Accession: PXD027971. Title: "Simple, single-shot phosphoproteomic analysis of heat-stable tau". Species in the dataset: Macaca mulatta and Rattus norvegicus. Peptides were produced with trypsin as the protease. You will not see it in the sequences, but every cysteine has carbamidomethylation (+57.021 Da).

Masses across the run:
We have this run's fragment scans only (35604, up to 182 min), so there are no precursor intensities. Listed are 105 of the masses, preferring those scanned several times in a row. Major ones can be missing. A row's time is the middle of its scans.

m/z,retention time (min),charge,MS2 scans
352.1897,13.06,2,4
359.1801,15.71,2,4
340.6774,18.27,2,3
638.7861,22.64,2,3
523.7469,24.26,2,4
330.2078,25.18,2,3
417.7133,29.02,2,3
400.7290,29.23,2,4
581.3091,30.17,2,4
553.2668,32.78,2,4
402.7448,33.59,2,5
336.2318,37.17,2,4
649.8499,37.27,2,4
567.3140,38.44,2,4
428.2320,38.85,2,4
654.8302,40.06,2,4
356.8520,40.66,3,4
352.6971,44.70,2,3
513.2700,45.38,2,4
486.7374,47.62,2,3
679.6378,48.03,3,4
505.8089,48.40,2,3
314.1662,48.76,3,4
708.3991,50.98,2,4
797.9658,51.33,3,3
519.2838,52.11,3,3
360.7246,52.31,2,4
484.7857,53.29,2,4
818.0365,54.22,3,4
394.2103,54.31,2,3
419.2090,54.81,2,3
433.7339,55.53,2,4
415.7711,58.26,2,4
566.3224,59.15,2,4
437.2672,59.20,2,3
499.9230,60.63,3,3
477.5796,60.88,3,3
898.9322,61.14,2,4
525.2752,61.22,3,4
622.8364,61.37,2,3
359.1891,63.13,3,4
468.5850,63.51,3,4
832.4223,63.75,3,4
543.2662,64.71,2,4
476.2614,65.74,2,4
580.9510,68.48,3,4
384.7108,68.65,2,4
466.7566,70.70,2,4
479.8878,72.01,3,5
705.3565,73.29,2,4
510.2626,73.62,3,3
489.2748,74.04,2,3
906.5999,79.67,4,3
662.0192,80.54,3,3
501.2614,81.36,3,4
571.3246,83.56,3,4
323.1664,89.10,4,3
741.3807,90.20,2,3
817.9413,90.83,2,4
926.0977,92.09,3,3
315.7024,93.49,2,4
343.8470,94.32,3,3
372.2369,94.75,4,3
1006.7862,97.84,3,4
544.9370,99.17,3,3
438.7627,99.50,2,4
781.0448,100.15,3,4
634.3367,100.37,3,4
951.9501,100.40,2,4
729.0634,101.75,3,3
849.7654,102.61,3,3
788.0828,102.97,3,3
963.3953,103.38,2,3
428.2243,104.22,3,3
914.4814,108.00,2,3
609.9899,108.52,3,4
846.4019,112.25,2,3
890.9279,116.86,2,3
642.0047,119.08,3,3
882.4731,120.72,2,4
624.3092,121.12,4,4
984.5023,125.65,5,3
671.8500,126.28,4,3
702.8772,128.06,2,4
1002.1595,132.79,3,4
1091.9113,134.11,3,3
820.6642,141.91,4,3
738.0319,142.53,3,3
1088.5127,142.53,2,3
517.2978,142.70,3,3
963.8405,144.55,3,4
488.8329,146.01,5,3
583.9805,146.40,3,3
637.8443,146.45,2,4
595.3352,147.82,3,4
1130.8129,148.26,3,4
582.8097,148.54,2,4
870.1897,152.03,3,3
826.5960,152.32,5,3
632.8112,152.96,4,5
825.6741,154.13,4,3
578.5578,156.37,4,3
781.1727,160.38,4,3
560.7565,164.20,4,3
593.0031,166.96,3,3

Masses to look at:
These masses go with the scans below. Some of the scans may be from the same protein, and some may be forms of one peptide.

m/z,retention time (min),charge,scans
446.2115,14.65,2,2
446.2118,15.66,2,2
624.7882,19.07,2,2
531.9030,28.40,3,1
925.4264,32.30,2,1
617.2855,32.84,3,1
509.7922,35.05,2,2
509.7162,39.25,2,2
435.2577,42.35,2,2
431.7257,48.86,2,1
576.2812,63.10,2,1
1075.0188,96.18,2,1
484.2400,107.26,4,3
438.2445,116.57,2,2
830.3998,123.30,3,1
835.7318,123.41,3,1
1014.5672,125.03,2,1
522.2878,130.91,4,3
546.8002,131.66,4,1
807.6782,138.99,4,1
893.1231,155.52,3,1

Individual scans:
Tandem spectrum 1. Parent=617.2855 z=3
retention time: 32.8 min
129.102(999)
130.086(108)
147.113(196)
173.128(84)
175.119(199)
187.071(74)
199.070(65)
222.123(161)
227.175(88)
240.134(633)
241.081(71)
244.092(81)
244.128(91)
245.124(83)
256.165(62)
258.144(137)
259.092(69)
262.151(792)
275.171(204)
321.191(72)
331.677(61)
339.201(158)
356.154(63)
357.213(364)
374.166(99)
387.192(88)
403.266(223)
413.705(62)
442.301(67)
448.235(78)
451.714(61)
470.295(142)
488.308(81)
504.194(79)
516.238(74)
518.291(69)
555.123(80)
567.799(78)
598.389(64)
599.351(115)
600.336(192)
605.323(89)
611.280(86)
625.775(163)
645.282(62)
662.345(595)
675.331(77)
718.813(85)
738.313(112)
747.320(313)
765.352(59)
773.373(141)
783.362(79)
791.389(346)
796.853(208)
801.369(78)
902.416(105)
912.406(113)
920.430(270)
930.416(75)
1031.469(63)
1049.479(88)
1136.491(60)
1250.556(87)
Peak identities:
147.11  y1
275.17  y3
403.27  y4
518.29  y5
605.32  y6
662.35  y7
331.68  y7++
791.39  y8
920.43  y9
1049.48  y10
1136.49  y11
1250.56  y13
625.78  y13++
718.81  y15++
747.32  y16++
796.85  y17++
258.14  b2
357.21  b3
801.37  b9
930.42  b10
129.10  y1-H2O
130.09  y1-NH3
773.37  y8-H2O
387.19  y8-H2O++
902.42  y9-H2O
451.71  y9-H2O++
1031.47  y10-H2O
516.24  y10-H2O++
738.31  y16-H2O++
240.13  b2-H2O
339.20  b3-H2O
783.36  b9-H2O
912.41  b10-H2O
611.28  precursor-H2O+++
187.07  internal-GE
241.08  internal-EE-H2O
244.09  internal-GGE
244.13  internal-DK
259.09  internal-EE
Top hit: EKVGGEGGSEEEGSDKGAK, 99%

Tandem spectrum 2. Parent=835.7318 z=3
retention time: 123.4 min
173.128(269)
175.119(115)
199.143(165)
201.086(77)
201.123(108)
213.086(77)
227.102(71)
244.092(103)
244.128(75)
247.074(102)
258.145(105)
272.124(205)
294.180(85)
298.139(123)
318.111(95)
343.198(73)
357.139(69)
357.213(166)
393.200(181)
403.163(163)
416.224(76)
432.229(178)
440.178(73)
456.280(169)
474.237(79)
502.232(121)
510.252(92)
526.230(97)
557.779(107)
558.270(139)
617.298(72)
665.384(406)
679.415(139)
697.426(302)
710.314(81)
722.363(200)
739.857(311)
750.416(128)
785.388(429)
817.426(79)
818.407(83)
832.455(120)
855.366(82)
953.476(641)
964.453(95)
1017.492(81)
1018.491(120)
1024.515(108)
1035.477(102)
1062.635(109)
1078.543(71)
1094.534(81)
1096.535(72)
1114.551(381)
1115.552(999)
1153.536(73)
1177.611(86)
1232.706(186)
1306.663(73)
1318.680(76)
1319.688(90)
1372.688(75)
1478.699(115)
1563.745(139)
Peak identities:
175.12  y1
416.22  y4
617.30  y6
785.39  y8
393.20  y8++
953.48  y10
1024.52  y11
272.12  b3
403.16  b4
502.23  b5
244.13  a3
474.24  a5
298.14  internal-EAP
510.25  internal-PDLPS
526.23  internal-PSPPM[Oxidation]
Top hit: AAEMVPDLPSPPM[Oxidation]EAPAPASNPSGR, 80% / another sequence or form, 20%

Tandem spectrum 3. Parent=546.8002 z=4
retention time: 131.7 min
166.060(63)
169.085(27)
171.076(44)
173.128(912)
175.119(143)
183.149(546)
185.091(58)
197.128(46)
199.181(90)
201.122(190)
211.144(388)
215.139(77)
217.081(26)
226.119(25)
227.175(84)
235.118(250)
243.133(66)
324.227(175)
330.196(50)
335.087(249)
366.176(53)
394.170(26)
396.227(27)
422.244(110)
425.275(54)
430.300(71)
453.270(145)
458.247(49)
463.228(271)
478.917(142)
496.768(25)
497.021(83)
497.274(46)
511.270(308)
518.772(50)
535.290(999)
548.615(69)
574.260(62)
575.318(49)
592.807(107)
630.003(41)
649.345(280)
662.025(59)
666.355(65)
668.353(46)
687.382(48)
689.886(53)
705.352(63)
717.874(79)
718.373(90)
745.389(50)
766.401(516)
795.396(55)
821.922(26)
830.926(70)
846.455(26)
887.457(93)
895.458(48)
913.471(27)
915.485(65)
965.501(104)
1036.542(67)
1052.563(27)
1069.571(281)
Peak identities:
175.12  y1
422.24  y7++
1069.57  y9
535.29  y9++
592.81  y10++
649.35  y11++
717.87  y12++
478.92  y12+++
766.40  y13++
511.27  y13+++
830.93  y14++
887.46  y15++
662.03  y17+++
496.77  y17++++
201.12  b2
821.92  y14-H2O++
173.13  a2
183.15  internal-PL-CO
197.13  internal-VP
199.18  internal-LL-CO
211.14  internal-PL
215.14  internal-LE-CO
227.18  internal-LL
235.12  internal-PH
243.13  internal-LE
324.23  internal-PLL
366.18  internal-HLD
453.27  internal-PLLE
463.23  internal-PHLD
687.38  internal-PLLEPH
718.37  y12++ M+1
Top hit: TVPLLEPHLDPEAAEQIRR, 99%

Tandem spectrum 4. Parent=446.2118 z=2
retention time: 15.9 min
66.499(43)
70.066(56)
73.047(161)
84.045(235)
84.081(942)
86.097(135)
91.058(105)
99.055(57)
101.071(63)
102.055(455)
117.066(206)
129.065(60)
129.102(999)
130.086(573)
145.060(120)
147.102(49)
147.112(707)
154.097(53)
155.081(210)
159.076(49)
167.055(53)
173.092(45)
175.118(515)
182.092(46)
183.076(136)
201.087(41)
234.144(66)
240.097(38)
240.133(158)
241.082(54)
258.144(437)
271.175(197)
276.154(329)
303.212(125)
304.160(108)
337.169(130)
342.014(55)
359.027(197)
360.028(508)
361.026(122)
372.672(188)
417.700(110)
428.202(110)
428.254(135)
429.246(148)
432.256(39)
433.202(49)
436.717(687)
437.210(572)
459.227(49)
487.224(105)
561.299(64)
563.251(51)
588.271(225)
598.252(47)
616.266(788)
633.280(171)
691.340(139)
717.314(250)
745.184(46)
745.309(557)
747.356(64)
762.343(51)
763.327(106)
Peak identities:
147.11  y1
276.15  y2
747.36  y6
417.70  y7++
145.06  b2
487.22  b5
616.27  b6
745.31  b7
129.10  y1-H2O
130.09  y1-NH3
258.14  y2-H2O
598.25  b6-H2O
117.07  a2
459.23  a5
588.27  a6
717.31  a7
84.05  Imm-E-H2O
84.08  Imm-K-NH3
102.06  Imm-E
Top hit: GSGREEEK, 95%

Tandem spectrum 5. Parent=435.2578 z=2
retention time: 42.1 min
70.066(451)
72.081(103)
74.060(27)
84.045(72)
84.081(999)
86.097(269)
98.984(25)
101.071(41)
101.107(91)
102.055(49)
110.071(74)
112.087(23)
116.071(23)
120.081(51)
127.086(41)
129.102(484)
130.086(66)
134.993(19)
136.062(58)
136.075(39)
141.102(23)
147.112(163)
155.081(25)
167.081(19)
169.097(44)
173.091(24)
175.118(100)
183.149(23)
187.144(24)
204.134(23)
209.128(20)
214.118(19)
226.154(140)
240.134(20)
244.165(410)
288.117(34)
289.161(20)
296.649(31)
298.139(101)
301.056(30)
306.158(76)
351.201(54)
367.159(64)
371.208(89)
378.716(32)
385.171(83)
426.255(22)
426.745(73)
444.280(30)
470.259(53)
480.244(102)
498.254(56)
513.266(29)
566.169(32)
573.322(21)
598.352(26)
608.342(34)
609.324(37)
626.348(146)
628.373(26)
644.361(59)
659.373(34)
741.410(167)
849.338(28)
Peak identities:
147.11  y1
244.17  y2
444.28  y4
573.32  y5
644.36  y6
741.41  y7
371.21  y7++
226.15  b2
513.27  b5
626.35  b6
129.10  y1-H2O
130.09  y1-NH3
209.13  b2-NH3
608.34  b6-H2O
609.32  b6-NH3
101.11  a1
598.35  a6
426.26  precursor-H2O++
426.75  precursor-NH3++
141.10  internal-PA-CO
169.10  internal-PA
288.12  internal-AES
298.14  internal-PAE
385.17  internal-PAES
498.25  internal-PAESI
70.07  Imm-P
84.05  Imm-E-H2O
84.08  Imm-K-NH3
86.10  Imm-L/I
102.06  Imm-E
Top hit: KPAESIPK, 99%

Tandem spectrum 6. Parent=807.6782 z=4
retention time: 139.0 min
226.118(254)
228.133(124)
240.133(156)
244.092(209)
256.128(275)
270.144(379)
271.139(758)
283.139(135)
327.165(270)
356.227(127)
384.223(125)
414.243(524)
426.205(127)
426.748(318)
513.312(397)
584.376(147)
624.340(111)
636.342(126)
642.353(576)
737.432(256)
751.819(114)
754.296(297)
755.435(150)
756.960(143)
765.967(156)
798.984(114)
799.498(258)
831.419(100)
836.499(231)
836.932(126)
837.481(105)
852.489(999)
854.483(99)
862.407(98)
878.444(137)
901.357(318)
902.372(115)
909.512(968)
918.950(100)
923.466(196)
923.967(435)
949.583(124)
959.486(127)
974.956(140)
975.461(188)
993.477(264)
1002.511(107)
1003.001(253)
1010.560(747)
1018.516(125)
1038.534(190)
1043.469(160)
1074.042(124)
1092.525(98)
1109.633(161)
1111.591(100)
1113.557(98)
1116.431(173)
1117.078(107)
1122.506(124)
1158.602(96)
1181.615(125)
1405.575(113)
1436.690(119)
Peak identities:
836.93  y14++
923.97  y16++
624.34  b6
737.43  b7
836.50  b8
949.58  b9
Top hit: RPTPATLVLTSDQSSPEIDEDRIPNPHLK with an M+1 precursor, 60% / another sequence or form, 40%

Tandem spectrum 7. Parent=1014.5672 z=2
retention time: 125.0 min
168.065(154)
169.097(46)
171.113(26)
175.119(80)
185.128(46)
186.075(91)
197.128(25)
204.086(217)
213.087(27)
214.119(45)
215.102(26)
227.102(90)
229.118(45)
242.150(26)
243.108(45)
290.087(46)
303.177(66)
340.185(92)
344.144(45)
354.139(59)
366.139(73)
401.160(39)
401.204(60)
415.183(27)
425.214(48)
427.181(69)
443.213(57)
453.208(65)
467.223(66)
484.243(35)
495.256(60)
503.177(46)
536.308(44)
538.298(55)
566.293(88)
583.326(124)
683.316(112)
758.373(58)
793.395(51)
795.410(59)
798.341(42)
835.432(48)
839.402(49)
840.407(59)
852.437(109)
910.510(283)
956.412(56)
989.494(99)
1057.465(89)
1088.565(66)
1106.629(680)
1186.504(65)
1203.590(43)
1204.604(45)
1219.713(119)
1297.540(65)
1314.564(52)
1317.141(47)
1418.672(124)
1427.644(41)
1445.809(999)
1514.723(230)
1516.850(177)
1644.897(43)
Peak identities:
175.12  y1
303.18  y3
910.51  y10
1106.63  y12
1219.71  y13
1445.81  y15
1516.85  y16
1644.90  y18
171.11  b2
495.26  b6-NH3
566.29  b7-NH3
169.10  internal-AP
197.13  internal-PV
214.12  internal-VN
227.10  internal-PE
243.11  internal-NGA
340.19  internal-PEL
536.31  internal-PELPV
Top hit: GIVNGAAPELPVPTGGPVVGAR, 90%
Looks chimeric with: AITDLSLQETSADEMTFR, 2+, precursor 1014.48. Ions: b2 185.13, b4 401.20, y5 683.32, y6 798.34, y8 956.41, y9 1057.47, y10 1186.50, y11 1314.56, y12 1427.64

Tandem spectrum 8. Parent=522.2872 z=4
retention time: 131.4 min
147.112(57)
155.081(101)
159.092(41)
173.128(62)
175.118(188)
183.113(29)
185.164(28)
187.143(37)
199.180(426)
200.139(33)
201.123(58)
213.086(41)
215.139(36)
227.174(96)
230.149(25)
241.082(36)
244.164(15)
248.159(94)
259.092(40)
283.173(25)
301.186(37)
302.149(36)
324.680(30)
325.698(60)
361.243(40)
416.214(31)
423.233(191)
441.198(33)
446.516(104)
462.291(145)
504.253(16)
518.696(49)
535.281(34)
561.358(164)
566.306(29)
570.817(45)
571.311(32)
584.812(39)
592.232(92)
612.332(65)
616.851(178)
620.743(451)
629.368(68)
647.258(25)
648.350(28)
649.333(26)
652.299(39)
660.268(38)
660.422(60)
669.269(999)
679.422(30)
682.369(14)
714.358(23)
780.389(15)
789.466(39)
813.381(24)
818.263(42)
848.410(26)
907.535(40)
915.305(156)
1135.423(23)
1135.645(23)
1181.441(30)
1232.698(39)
Peak identities:
147.11  y1
248.16  y2
361.24  y3
462.29  y4
561.36  y5
660.42  y6
789.47  y7
200.14  b2
416.21  b4
612.33  b6
535.28  b10++
584.81  b11++
649.33  b12++
230.15  y2-H2O
183.11  b2-NH3
301.19  a3
Top hit: KAESPVKEEAVEEVVTITK, 99%

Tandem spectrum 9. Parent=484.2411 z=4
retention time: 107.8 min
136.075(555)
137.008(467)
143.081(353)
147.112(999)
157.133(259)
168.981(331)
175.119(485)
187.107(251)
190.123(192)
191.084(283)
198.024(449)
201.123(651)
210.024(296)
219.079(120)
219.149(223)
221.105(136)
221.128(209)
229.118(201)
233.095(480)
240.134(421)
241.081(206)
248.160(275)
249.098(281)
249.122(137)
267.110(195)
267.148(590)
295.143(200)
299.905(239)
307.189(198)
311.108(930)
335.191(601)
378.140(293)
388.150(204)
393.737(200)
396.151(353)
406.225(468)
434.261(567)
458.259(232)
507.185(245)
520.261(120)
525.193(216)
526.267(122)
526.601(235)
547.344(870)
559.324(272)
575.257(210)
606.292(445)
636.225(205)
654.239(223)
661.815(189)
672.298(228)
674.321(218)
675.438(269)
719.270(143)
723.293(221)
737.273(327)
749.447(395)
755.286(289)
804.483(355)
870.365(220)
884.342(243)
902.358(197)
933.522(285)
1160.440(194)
Peak identities:
147.11  y1
248.16  y2
335.19  y3
434.26  y4
547.34  y5
675.44  y6
804.48  y7
933.52  y8
526.27  y13+++
229.12  b2
393.74  y7-H2O++
458.26  y8-H2O++
201.12  a2
378.14  internal-EEH-H2O
396.15  internal-EEH
525.19  internal-EEHE
Top hit: VEEHEETFEEKLVSTK, 99%

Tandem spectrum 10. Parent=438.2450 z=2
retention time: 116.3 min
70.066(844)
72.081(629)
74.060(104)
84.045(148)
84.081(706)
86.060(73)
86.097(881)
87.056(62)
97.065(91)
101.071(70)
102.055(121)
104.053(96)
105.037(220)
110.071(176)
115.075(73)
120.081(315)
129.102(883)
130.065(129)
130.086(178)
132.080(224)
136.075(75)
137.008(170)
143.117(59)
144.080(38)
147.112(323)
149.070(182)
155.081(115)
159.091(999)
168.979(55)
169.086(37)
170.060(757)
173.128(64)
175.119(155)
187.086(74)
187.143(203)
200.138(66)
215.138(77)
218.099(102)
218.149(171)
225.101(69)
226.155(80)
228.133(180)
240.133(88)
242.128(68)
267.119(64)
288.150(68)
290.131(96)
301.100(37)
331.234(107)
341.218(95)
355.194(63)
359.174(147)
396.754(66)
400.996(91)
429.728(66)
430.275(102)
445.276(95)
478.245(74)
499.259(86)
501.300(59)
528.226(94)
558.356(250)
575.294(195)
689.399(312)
Peak identities:
147.11  y1
218.15  y2
331.23  y3
445.28  y4
558.36  y5
689.40  y6
129.10  y1-H2O
130.09  y1-NH3
200.14  y2-H2O
528.23  b4-NH3
290.13  a2
429.73  precursor-NH3++
341.22  internal-LNL
359.17  internal-MLN
84.08  Imm-K-NH3
86.10  Imm-L/I
87.06  Imm-N
104.05  Imm-M
159.09  Imm-W
Top hit: WMLNLAK, 99%

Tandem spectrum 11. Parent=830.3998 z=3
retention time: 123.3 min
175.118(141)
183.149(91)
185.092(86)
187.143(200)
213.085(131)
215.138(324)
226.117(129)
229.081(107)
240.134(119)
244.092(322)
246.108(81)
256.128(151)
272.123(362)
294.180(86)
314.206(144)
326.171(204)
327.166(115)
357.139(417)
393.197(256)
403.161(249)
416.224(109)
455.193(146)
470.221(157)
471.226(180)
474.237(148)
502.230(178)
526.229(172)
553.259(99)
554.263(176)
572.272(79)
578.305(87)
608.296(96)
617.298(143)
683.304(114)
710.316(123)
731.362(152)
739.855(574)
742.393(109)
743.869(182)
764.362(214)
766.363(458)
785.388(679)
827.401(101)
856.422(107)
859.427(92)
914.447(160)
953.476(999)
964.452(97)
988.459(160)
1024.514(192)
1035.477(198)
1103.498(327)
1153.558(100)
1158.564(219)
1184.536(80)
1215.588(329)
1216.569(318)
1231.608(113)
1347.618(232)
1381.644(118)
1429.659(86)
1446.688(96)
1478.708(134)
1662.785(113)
Peak identities:
175.12  y1
416.22  y4
617.30  y6
785.39  y8
393.20  y8++
856.42  y9
953.48  y10
1024.51  y11
1153.56  y12
1381.64  y14
1478.71  y15
739.86  y15++
1662.79  y17
272.12  b3
403.16  b4
502.23  b5
827.40  b8
474.24  a5
240.13  internal-APA
256.13  internal-PAS
326.17  internal-PDL
327.17  internal-APAS
455.19  internal-PPME
526.23  internal-PPMEA
Top hit: AAEMVPDLPSPPMEAPAPASNPSGR, 99%

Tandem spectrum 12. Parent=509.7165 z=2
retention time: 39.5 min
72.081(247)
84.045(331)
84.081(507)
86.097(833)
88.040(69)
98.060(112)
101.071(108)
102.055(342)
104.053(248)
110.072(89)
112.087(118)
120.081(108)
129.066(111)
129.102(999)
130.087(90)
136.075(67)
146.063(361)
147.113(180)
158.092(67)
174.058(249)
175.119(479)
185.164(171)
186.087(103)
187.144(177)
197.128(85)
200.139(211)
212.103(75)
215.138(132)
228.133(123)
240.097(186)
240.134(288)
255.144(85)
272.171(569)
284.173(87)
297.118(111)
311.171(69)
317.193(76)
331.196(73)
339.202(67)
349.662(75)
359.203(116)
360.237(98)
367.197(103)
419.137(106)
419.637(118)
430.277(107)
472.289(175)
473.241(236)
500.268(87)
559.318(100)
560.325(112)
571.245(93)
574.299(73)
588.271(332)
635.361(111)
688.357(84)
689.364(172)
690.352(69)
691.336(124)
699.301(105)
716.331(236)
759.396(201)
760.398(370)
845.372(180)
Peak identities:
175.12  y1
272.17  y2
359.20  y3
473.24  y4
588.27  y5
716.33  y6
845.37  y7
174.06  b1
158.09  y1-NH3
255.14  y2-NH3
571.25  y5-NH3
699.30  y6-NH3
349.66  y6-H2O++
146.06  a1
84.05  Imm-E-H2O
88.04  Imm-D
101.07  Imm-Q
102.06  Imm-E
104.05  Imm-M
112.09  Imm-R-NH3
Top hit: [Acetyl]-MEQDNSPR, 99%

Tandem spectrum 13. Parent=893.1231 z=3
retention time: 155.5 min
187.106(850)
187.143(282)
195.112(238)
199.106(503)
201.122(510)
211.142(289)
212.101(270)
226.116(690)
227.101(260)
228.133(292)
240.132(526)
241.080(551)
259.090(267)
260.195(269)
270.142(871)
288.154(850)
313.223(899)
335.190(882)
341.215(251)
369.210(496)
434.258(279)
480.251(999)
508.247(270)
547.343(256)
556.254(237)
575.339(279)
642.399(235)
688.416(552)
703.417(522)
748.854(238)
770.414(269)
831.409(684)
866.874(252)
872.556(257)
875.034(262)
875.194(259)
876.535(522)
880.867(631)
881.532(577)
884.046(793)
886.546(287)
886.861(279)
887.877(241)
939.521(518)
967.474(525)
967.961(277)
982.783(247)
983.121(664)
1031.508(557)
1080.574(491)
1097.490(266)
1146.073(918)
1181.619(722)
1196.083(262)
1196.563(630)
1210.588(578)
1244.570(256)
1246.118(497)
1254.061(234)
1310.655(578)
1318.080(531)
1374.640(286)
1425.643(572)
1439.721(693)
Relative to scan 9, the neutral mass is about 743.41 Da heavier. Recurring here: that scan's y3, y4 and y5.
Peak identities:
335.19  y3
434.26  y4
547.34  y5
1080.57  y9
1181.62  y10
1310.66  y11
1439.72  y12
967.47  y16++
1031.51  y17++
1146.07  y19++
1246.12  y21++
187.11  b2
288.15  b3
748.85  b13++
270.14  b3-H2O
369.21  b4-H2O
Top hit: SVTVTQKVEEHEETFEEKLVSTK, 99%

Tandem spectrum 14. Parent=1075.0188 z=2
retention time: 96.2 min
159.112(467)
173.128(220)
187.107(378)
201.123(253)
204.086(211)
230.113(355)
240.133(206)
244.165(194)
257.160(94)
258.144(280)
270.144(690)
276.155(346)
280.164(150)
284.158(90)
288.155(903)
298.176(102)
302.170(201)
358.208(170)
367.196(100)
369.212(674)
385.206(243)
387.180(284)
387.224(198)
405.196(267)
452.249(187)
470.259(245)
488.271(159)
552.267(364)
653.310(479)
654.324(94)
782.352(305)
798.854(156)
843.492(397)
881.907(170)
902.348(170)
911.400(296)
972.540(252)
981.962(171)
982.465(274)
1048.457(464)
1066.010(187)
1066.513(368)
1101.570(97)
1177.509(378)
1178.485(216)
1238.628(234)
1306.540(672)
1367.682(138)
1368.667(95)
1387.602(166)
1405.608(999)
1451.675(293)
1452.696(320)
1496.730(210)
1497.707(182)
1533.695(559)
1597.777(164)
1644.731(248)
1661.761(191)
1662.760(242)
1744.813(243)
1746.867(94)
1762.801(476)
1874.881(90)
Compared with scan 13, the neutral mass is about 528.32 Da lighter. The peaks in common include that scan's b2 and b3. Moved by the same mass, divided by the ion's charge: that scan's y10 to 653.31 (y5 here), y12 to 911.40 (y7 here), y19++ to 881.91 (y14++ here), y21++ to 981.96 (y16++ here).
Peak identities:
276.16  y2
405.20  y3
552.27  y4
653.31  y5
782.35  y6
911.40  y7
1048.46  y8
1177.51  y9
1306.54  y10
1405.61  y11
1533.70  y12
1661.76  y13
1762.80  y14
881.91  y14++
981.96  y16++
187.11  b2
288.16  b3
387.22  b4
488.27  b5
843.49  b8
972.54  b9
1101.57  b10
1238.63  b11
1367.68  b12
1496.73  b13
1597.78  b14
1744.81  b15
258.14  y2-H2O
1387.60  y11-H2O
1644.73  y13-NH3
270.14  b3-H2O
369.21  b4-H2O
470.26  b5-H2O
159.11  a2
1066.01  precursor-H2O++
1066.51  precursor-NH3++
173.13  internal-VT-CO
201.12  internal-VT
230.11  internal-TQ
257.16  internal-QK
284.16  internal-TVT-H2O
302.17  internal-TVT
358.21  internal-TQK
982.47  y16++ M+1
1662.76  y13 M+1
Top hit: SVTVTQKVEEHEETFEEK, 99%

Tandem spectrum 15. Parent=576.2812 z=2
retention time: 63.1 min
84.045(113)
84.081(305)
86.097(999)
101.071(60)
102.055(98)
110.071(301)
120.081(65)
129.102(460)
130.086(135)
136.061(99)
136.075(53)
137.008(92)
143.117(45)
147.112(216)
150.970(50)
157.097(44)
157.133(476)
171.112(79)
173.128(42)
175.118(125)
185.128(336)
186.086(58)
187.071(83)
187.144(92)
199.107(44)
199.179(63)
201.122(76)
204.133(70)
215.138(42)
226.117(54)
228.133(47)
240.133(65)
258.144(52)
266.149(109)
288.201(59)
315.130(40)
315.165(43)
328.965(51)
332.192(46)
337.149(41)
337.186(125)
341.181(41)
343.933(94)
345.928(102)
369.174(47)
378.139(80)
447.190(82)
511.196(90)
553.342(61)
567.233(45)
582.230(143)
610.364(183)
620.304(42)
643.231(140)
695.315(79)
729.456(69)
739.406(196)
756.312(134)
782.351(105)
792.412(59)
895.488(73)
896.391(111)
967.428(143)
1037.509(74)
Peak identities: none
Top hit: unassigned

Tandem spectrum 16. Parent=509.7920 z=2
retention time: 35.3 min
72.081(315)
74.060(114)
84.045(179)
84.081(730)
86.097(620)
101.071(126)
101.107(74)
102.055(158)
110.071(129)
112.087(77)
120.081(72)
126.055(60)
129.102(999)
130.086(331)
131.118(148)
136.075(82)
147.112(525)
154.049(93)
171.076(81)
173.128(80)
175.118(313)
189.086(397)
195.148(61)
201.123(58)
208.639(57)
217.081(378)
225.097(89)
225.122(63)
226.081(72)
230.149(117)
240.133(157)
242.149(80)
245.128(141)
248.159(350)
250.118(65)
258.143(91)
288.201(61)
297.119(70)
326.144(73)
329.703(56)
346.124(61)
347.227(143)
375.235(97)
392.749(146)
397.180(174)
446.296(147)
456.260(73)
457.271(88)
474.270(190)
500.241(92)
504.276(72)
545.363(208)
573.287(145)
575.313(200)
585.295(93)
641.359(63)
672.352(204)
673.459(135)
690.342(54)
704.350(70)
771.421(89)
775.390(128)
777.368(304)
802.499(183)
Peak identities:
147.11  y1
248.16  y2
347.23  y3
446.30  y4
545.36  y5
673.46  y6
802.50  y7
217.08  b2
346.12  b3
573.29  b5
672.35  b6
771.42  b7
129.10  y1-H2O
130.09  y1-NH3
230.15  y2-H2O
392.75  y7-H2O++
457.27  y8-H2O++
189.09  a2
72.08  Imm-V
74.06  Imm-T
84.05  Imm-E-H2O
84.08  Imm-K-NH3
101.11  Imm-K
102.06  Imm-E
Top hit: SEEKVVVTK, 99%

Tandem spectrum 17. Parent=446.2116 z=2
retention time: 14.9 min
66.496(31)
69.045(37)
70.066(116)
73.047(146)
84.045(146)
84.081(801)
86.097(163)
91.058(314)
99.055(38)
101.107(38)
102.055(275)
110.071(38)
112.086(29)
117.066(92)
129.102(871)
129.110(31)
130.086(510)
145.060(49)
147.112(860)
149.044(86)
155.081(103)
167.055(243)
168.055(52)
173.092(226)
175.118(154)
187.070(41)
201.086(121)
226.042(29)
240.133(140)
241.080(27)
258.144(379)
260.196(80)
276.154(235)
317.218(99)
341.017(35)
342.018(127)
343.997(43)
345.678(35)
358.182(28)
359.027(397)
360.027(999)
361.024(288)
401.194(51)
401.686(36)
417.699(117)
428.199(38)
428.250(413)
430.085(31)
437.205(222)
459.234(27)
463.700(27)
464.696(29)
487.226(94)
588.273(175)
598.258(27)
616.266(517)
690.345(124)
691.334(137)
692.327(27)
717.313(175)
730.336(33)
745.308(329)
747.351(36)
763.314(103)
The same precursor as scan 4. The peaks in common include that scan's b2, b5, b6, b7, y1, y2 and y7++.
Peak identities:
147.11  y1
276.15  y2
690.35  y5
417.70  y7++
145.06  b2
358.18  b4
487.23  b5
616.27  b6
745.31  b7
129.10  y1-H2O
130.09  y1-NH3
258.14  y2-H2O
730.34  y6-NH3
598.26  b6-H2O
117.07  a2
588.27  a6
717.31  a7
437.21  precursor-H2O++
84.05  Imm-E-H2O
84.08  Imm-K-NH3
101.11  Imm-K
102.06  Imm-E
112.09  Imm-R-NH3
Top hit: GSGREEEK, 99%

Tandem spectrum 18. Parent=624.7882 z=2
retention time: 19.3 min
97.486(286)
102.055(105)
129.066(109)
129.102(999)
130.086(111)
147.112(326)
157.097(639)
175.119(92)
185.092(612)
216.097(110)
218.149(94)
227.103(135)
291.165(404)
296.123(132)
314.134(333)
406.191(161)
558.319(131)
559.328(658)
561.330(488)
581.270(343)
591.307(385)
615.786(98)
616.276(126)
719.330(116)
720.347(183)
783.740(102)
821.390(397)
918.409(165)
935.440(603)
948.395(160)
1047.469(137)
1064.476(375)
Peak identities:
147.11  y1
291.17  y3
406.19  y4
591.31  y6
720.35  y7
821.39  y8
935.44  y9
1064.48  y10
581.27  y11++
185.09  b2
314.13  b3
129.10  y1-H2O
130.09  y1-NH3
918.41  y9-NH3
296.12  b3-H2O
157.10  a2
615.79  precursor-H2O++
616.28  precursor-NH3++
216.10  internal-NT
227.10  internal-PE
102.06  Imm-E
Top hit: SPENTEGKDGSK, 99%

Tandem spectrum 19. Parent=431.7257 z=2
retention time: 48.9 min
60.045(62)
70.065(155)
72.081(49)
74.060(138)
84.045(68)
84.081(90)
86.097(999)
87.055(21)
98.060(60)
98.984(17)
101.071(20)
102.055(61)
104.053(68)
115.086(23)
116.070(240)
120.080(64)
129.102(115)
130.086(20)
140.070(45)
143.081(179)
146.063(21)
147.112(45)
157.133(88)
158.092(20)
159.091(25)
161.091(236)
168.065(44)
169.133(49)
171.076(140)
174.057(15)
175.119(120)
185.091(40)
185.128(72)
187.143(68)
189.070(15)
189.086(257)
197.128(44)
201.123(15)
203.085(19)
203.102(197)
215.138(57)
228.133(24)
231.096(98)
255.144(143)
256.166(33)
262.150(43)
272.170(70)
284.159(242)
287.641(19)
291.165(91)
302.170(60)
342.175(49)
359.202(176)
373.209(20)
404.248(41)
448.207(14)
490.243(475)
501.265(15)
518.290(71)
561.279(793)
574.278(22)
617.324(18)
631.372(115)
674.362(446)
Peak identities:
175.12  y1
272.17  y2
359.20  y3
490.24  y4
561.28  y5
674.36  y6
189.09  b2
302.17  b3
373.21  b4
158.09  y1-NH3
255.14  y2-NH3
342.18  y3-NH3
171.08  b2-H2O
284.16  b3-H2O
60.05  a1
161.09  a2
157.13  internal-LA-CO
185.09  internal-SP
185.13  internal-LA
187.14  internal-TL-CO
197.13  internal-TL-H2O
203.09  internal-AM
215.14  internal-TL
70.07  Imm-P
74.06  Imm-T
86.10  Imm-L/I
104.05  Imm-M
Top hit: STLAMSPR, 99%

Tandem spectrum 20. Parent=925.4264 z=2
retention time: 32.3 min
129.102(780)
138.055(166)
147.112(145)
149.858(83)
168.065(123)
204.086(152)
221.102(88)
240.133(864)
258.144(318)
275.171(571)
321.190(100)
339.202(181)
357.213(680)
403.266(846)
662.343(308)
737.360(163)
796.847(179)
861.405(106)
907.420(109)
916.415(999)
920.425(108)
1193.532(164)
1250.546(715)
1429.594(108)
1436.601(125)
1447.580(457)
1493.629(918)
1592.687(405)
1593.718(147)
Same neutral mass as scan 1, at another charge. Recurring here: scan 1's b3, y1, y3, y4, y7, y9, y13 and y17++.
Peak identities:
147.11  y1
275.17  y3
403.27  y4
662.34  y7
920.43  y9
1193.53  y12
1250.55  y13
1436.60  y15
1493.63  y16
1592.69  y17
796.85  y17++
258.14  b2
357.21  b3
1447.58  b15
129.10  y1-H2O
240.13  b2-H2O
339.20  b3-H2O
916.42  precursor-H2O++
Top hit: EKVGGEGGSEEEGSDKGAK, 99%

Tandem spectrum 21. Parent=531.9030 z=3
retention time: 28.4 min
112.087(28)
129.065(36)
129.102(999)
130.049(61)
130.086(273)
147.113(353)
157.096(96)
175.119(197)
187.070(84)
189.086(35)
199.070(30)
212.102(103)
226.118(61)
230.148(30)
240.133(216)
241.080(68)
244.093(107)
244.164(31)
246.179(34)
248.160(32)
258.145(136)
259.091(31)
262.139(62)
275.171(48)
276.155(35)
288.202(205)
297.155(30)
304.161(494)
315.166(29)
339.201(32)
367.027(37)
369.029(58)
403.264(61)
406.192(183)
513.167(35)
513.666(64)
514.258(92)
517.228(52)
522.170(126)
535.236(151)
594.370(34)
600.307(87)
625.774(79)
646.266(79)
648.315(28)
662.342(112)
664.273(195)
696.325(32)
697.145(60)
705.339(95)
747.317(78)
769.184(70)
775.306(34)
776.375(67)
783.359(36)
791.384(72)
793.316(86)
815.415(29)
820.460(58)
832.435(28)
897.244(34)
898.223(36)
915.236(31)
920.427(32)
Relative to scan 1, the neutral mass is about 256.15 Da lighter. Recurring here: that scan's b2 and y1. Moved by the same mass: scan 1's y5 to 262.14 (y2 here), y7 to 406.19 (y4 here), y8 to 535.24 (y5 here), y9 to 664.27 (y6 here), y10 to 793.32 (y7 here).
Peak identities:
147.11  y1
262.14  y2
406.19  y4
535.24  y5
664.27  y6
793.32  y7
258.15  b2
600.31  b6
129.10  y1-H2O
130.09  y1-NH3
517.23  y5-H2O
646.27  y6-H2O
775.31  y7-H2O
240.13  b2-H2O
339.20  b3-H2O
696.33  b8-H2O
783.36  b9-H2O
230.15  a2
244.09  internal-GGE
Top hit: EKVGGEGGSEEEGSDK, 99%

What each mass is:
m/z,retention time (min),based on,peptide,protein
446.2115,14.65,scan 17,GSGREEEK,NEFM
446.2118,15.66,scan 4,GSGREEEK,NEFM
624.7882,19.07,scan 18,SPENTEGKDGSK,HMGN3
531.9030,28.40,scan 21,EKVGGEGGSEEEGSDK,NEFM
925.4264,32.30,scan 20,EKVGGEGGSEEEGSDKGAK,NEFM
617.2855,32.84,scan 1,EKVGGEGGSEEEGSDKGAK,NEFM
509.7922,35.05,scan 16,SEEKVVVTK,NEFM
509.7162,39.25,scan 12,[Acetyl]-MEQDNSPR,Protein phosphatase 1 regulatory subunit 1A (A0A8J8XGA7)
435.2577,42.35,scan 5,KPAESIPK,Protein phosphatase 1 regulatory subunit 1A (A0A8J8XGA7)
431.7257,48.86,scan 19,STLAMSPR,Protein phosphatase 1 regulatory subunit 1A (A0A8J8XGA7)
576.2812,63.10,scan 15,unknown,-
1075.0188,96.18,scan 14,SVTVTQKVEEHEETFEEK,NEFM
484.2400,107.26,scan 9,VEEHEETFEEKLVSTK,NEFM
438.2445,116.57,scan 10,WMLNLAK,CNP
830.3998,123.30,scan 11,AAEMVPDLPSPPMEAPAPASNPSGR,TOM1L2
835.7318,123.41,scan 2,AAEMVPDLPSPPM[Oxidation]EAPAPASNPSGR (uncertain),"TOM1L2, if the peptide is right"
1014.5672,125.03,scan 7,GIVNGAAPELPVPTGGPVVGAR,ATP6V1B2
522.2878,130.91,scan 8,KAESPVKEEAVEEVVTITK,NEFM
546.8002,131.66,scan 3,TVPLLEPHLDPEAAEQIRR,Protein phosphatase 1 regulatory subunit 1A (A0A8J8XGA7)
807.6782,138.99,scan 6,RPTPATLVLTSDQSSPEIDEDRIPNPHLK with an M+1 precursor (uncertain),"Protein phosphatase 1 regulatory subunit 1A (A0A8J8XGA7), if the peptide is right"
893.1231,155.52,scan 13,SVTVTQKVEEHEETFEEKLVSTK,NEFM

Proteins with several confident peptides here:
- Scans 1, 4, 8, 9, 13, 14, 16, 17, 20 and 21: 8 peptides of Neurofilament medium polypeptide (NEFM, F6XT64). These scans cover residues 736-754, 778-796, 823-830, 851-859 and 879-901 of its 919 residues.
- Scans 3, 5, 12 and 19: 4 peptides of Protein phosphatase 1 regulatory subunit 1A (EGK_03740, A0A8J8XGA7). These scans cover residues 1-8, 13-31, 62-69 and 135-142 of its 171 residues. Scan 6 may belong here too.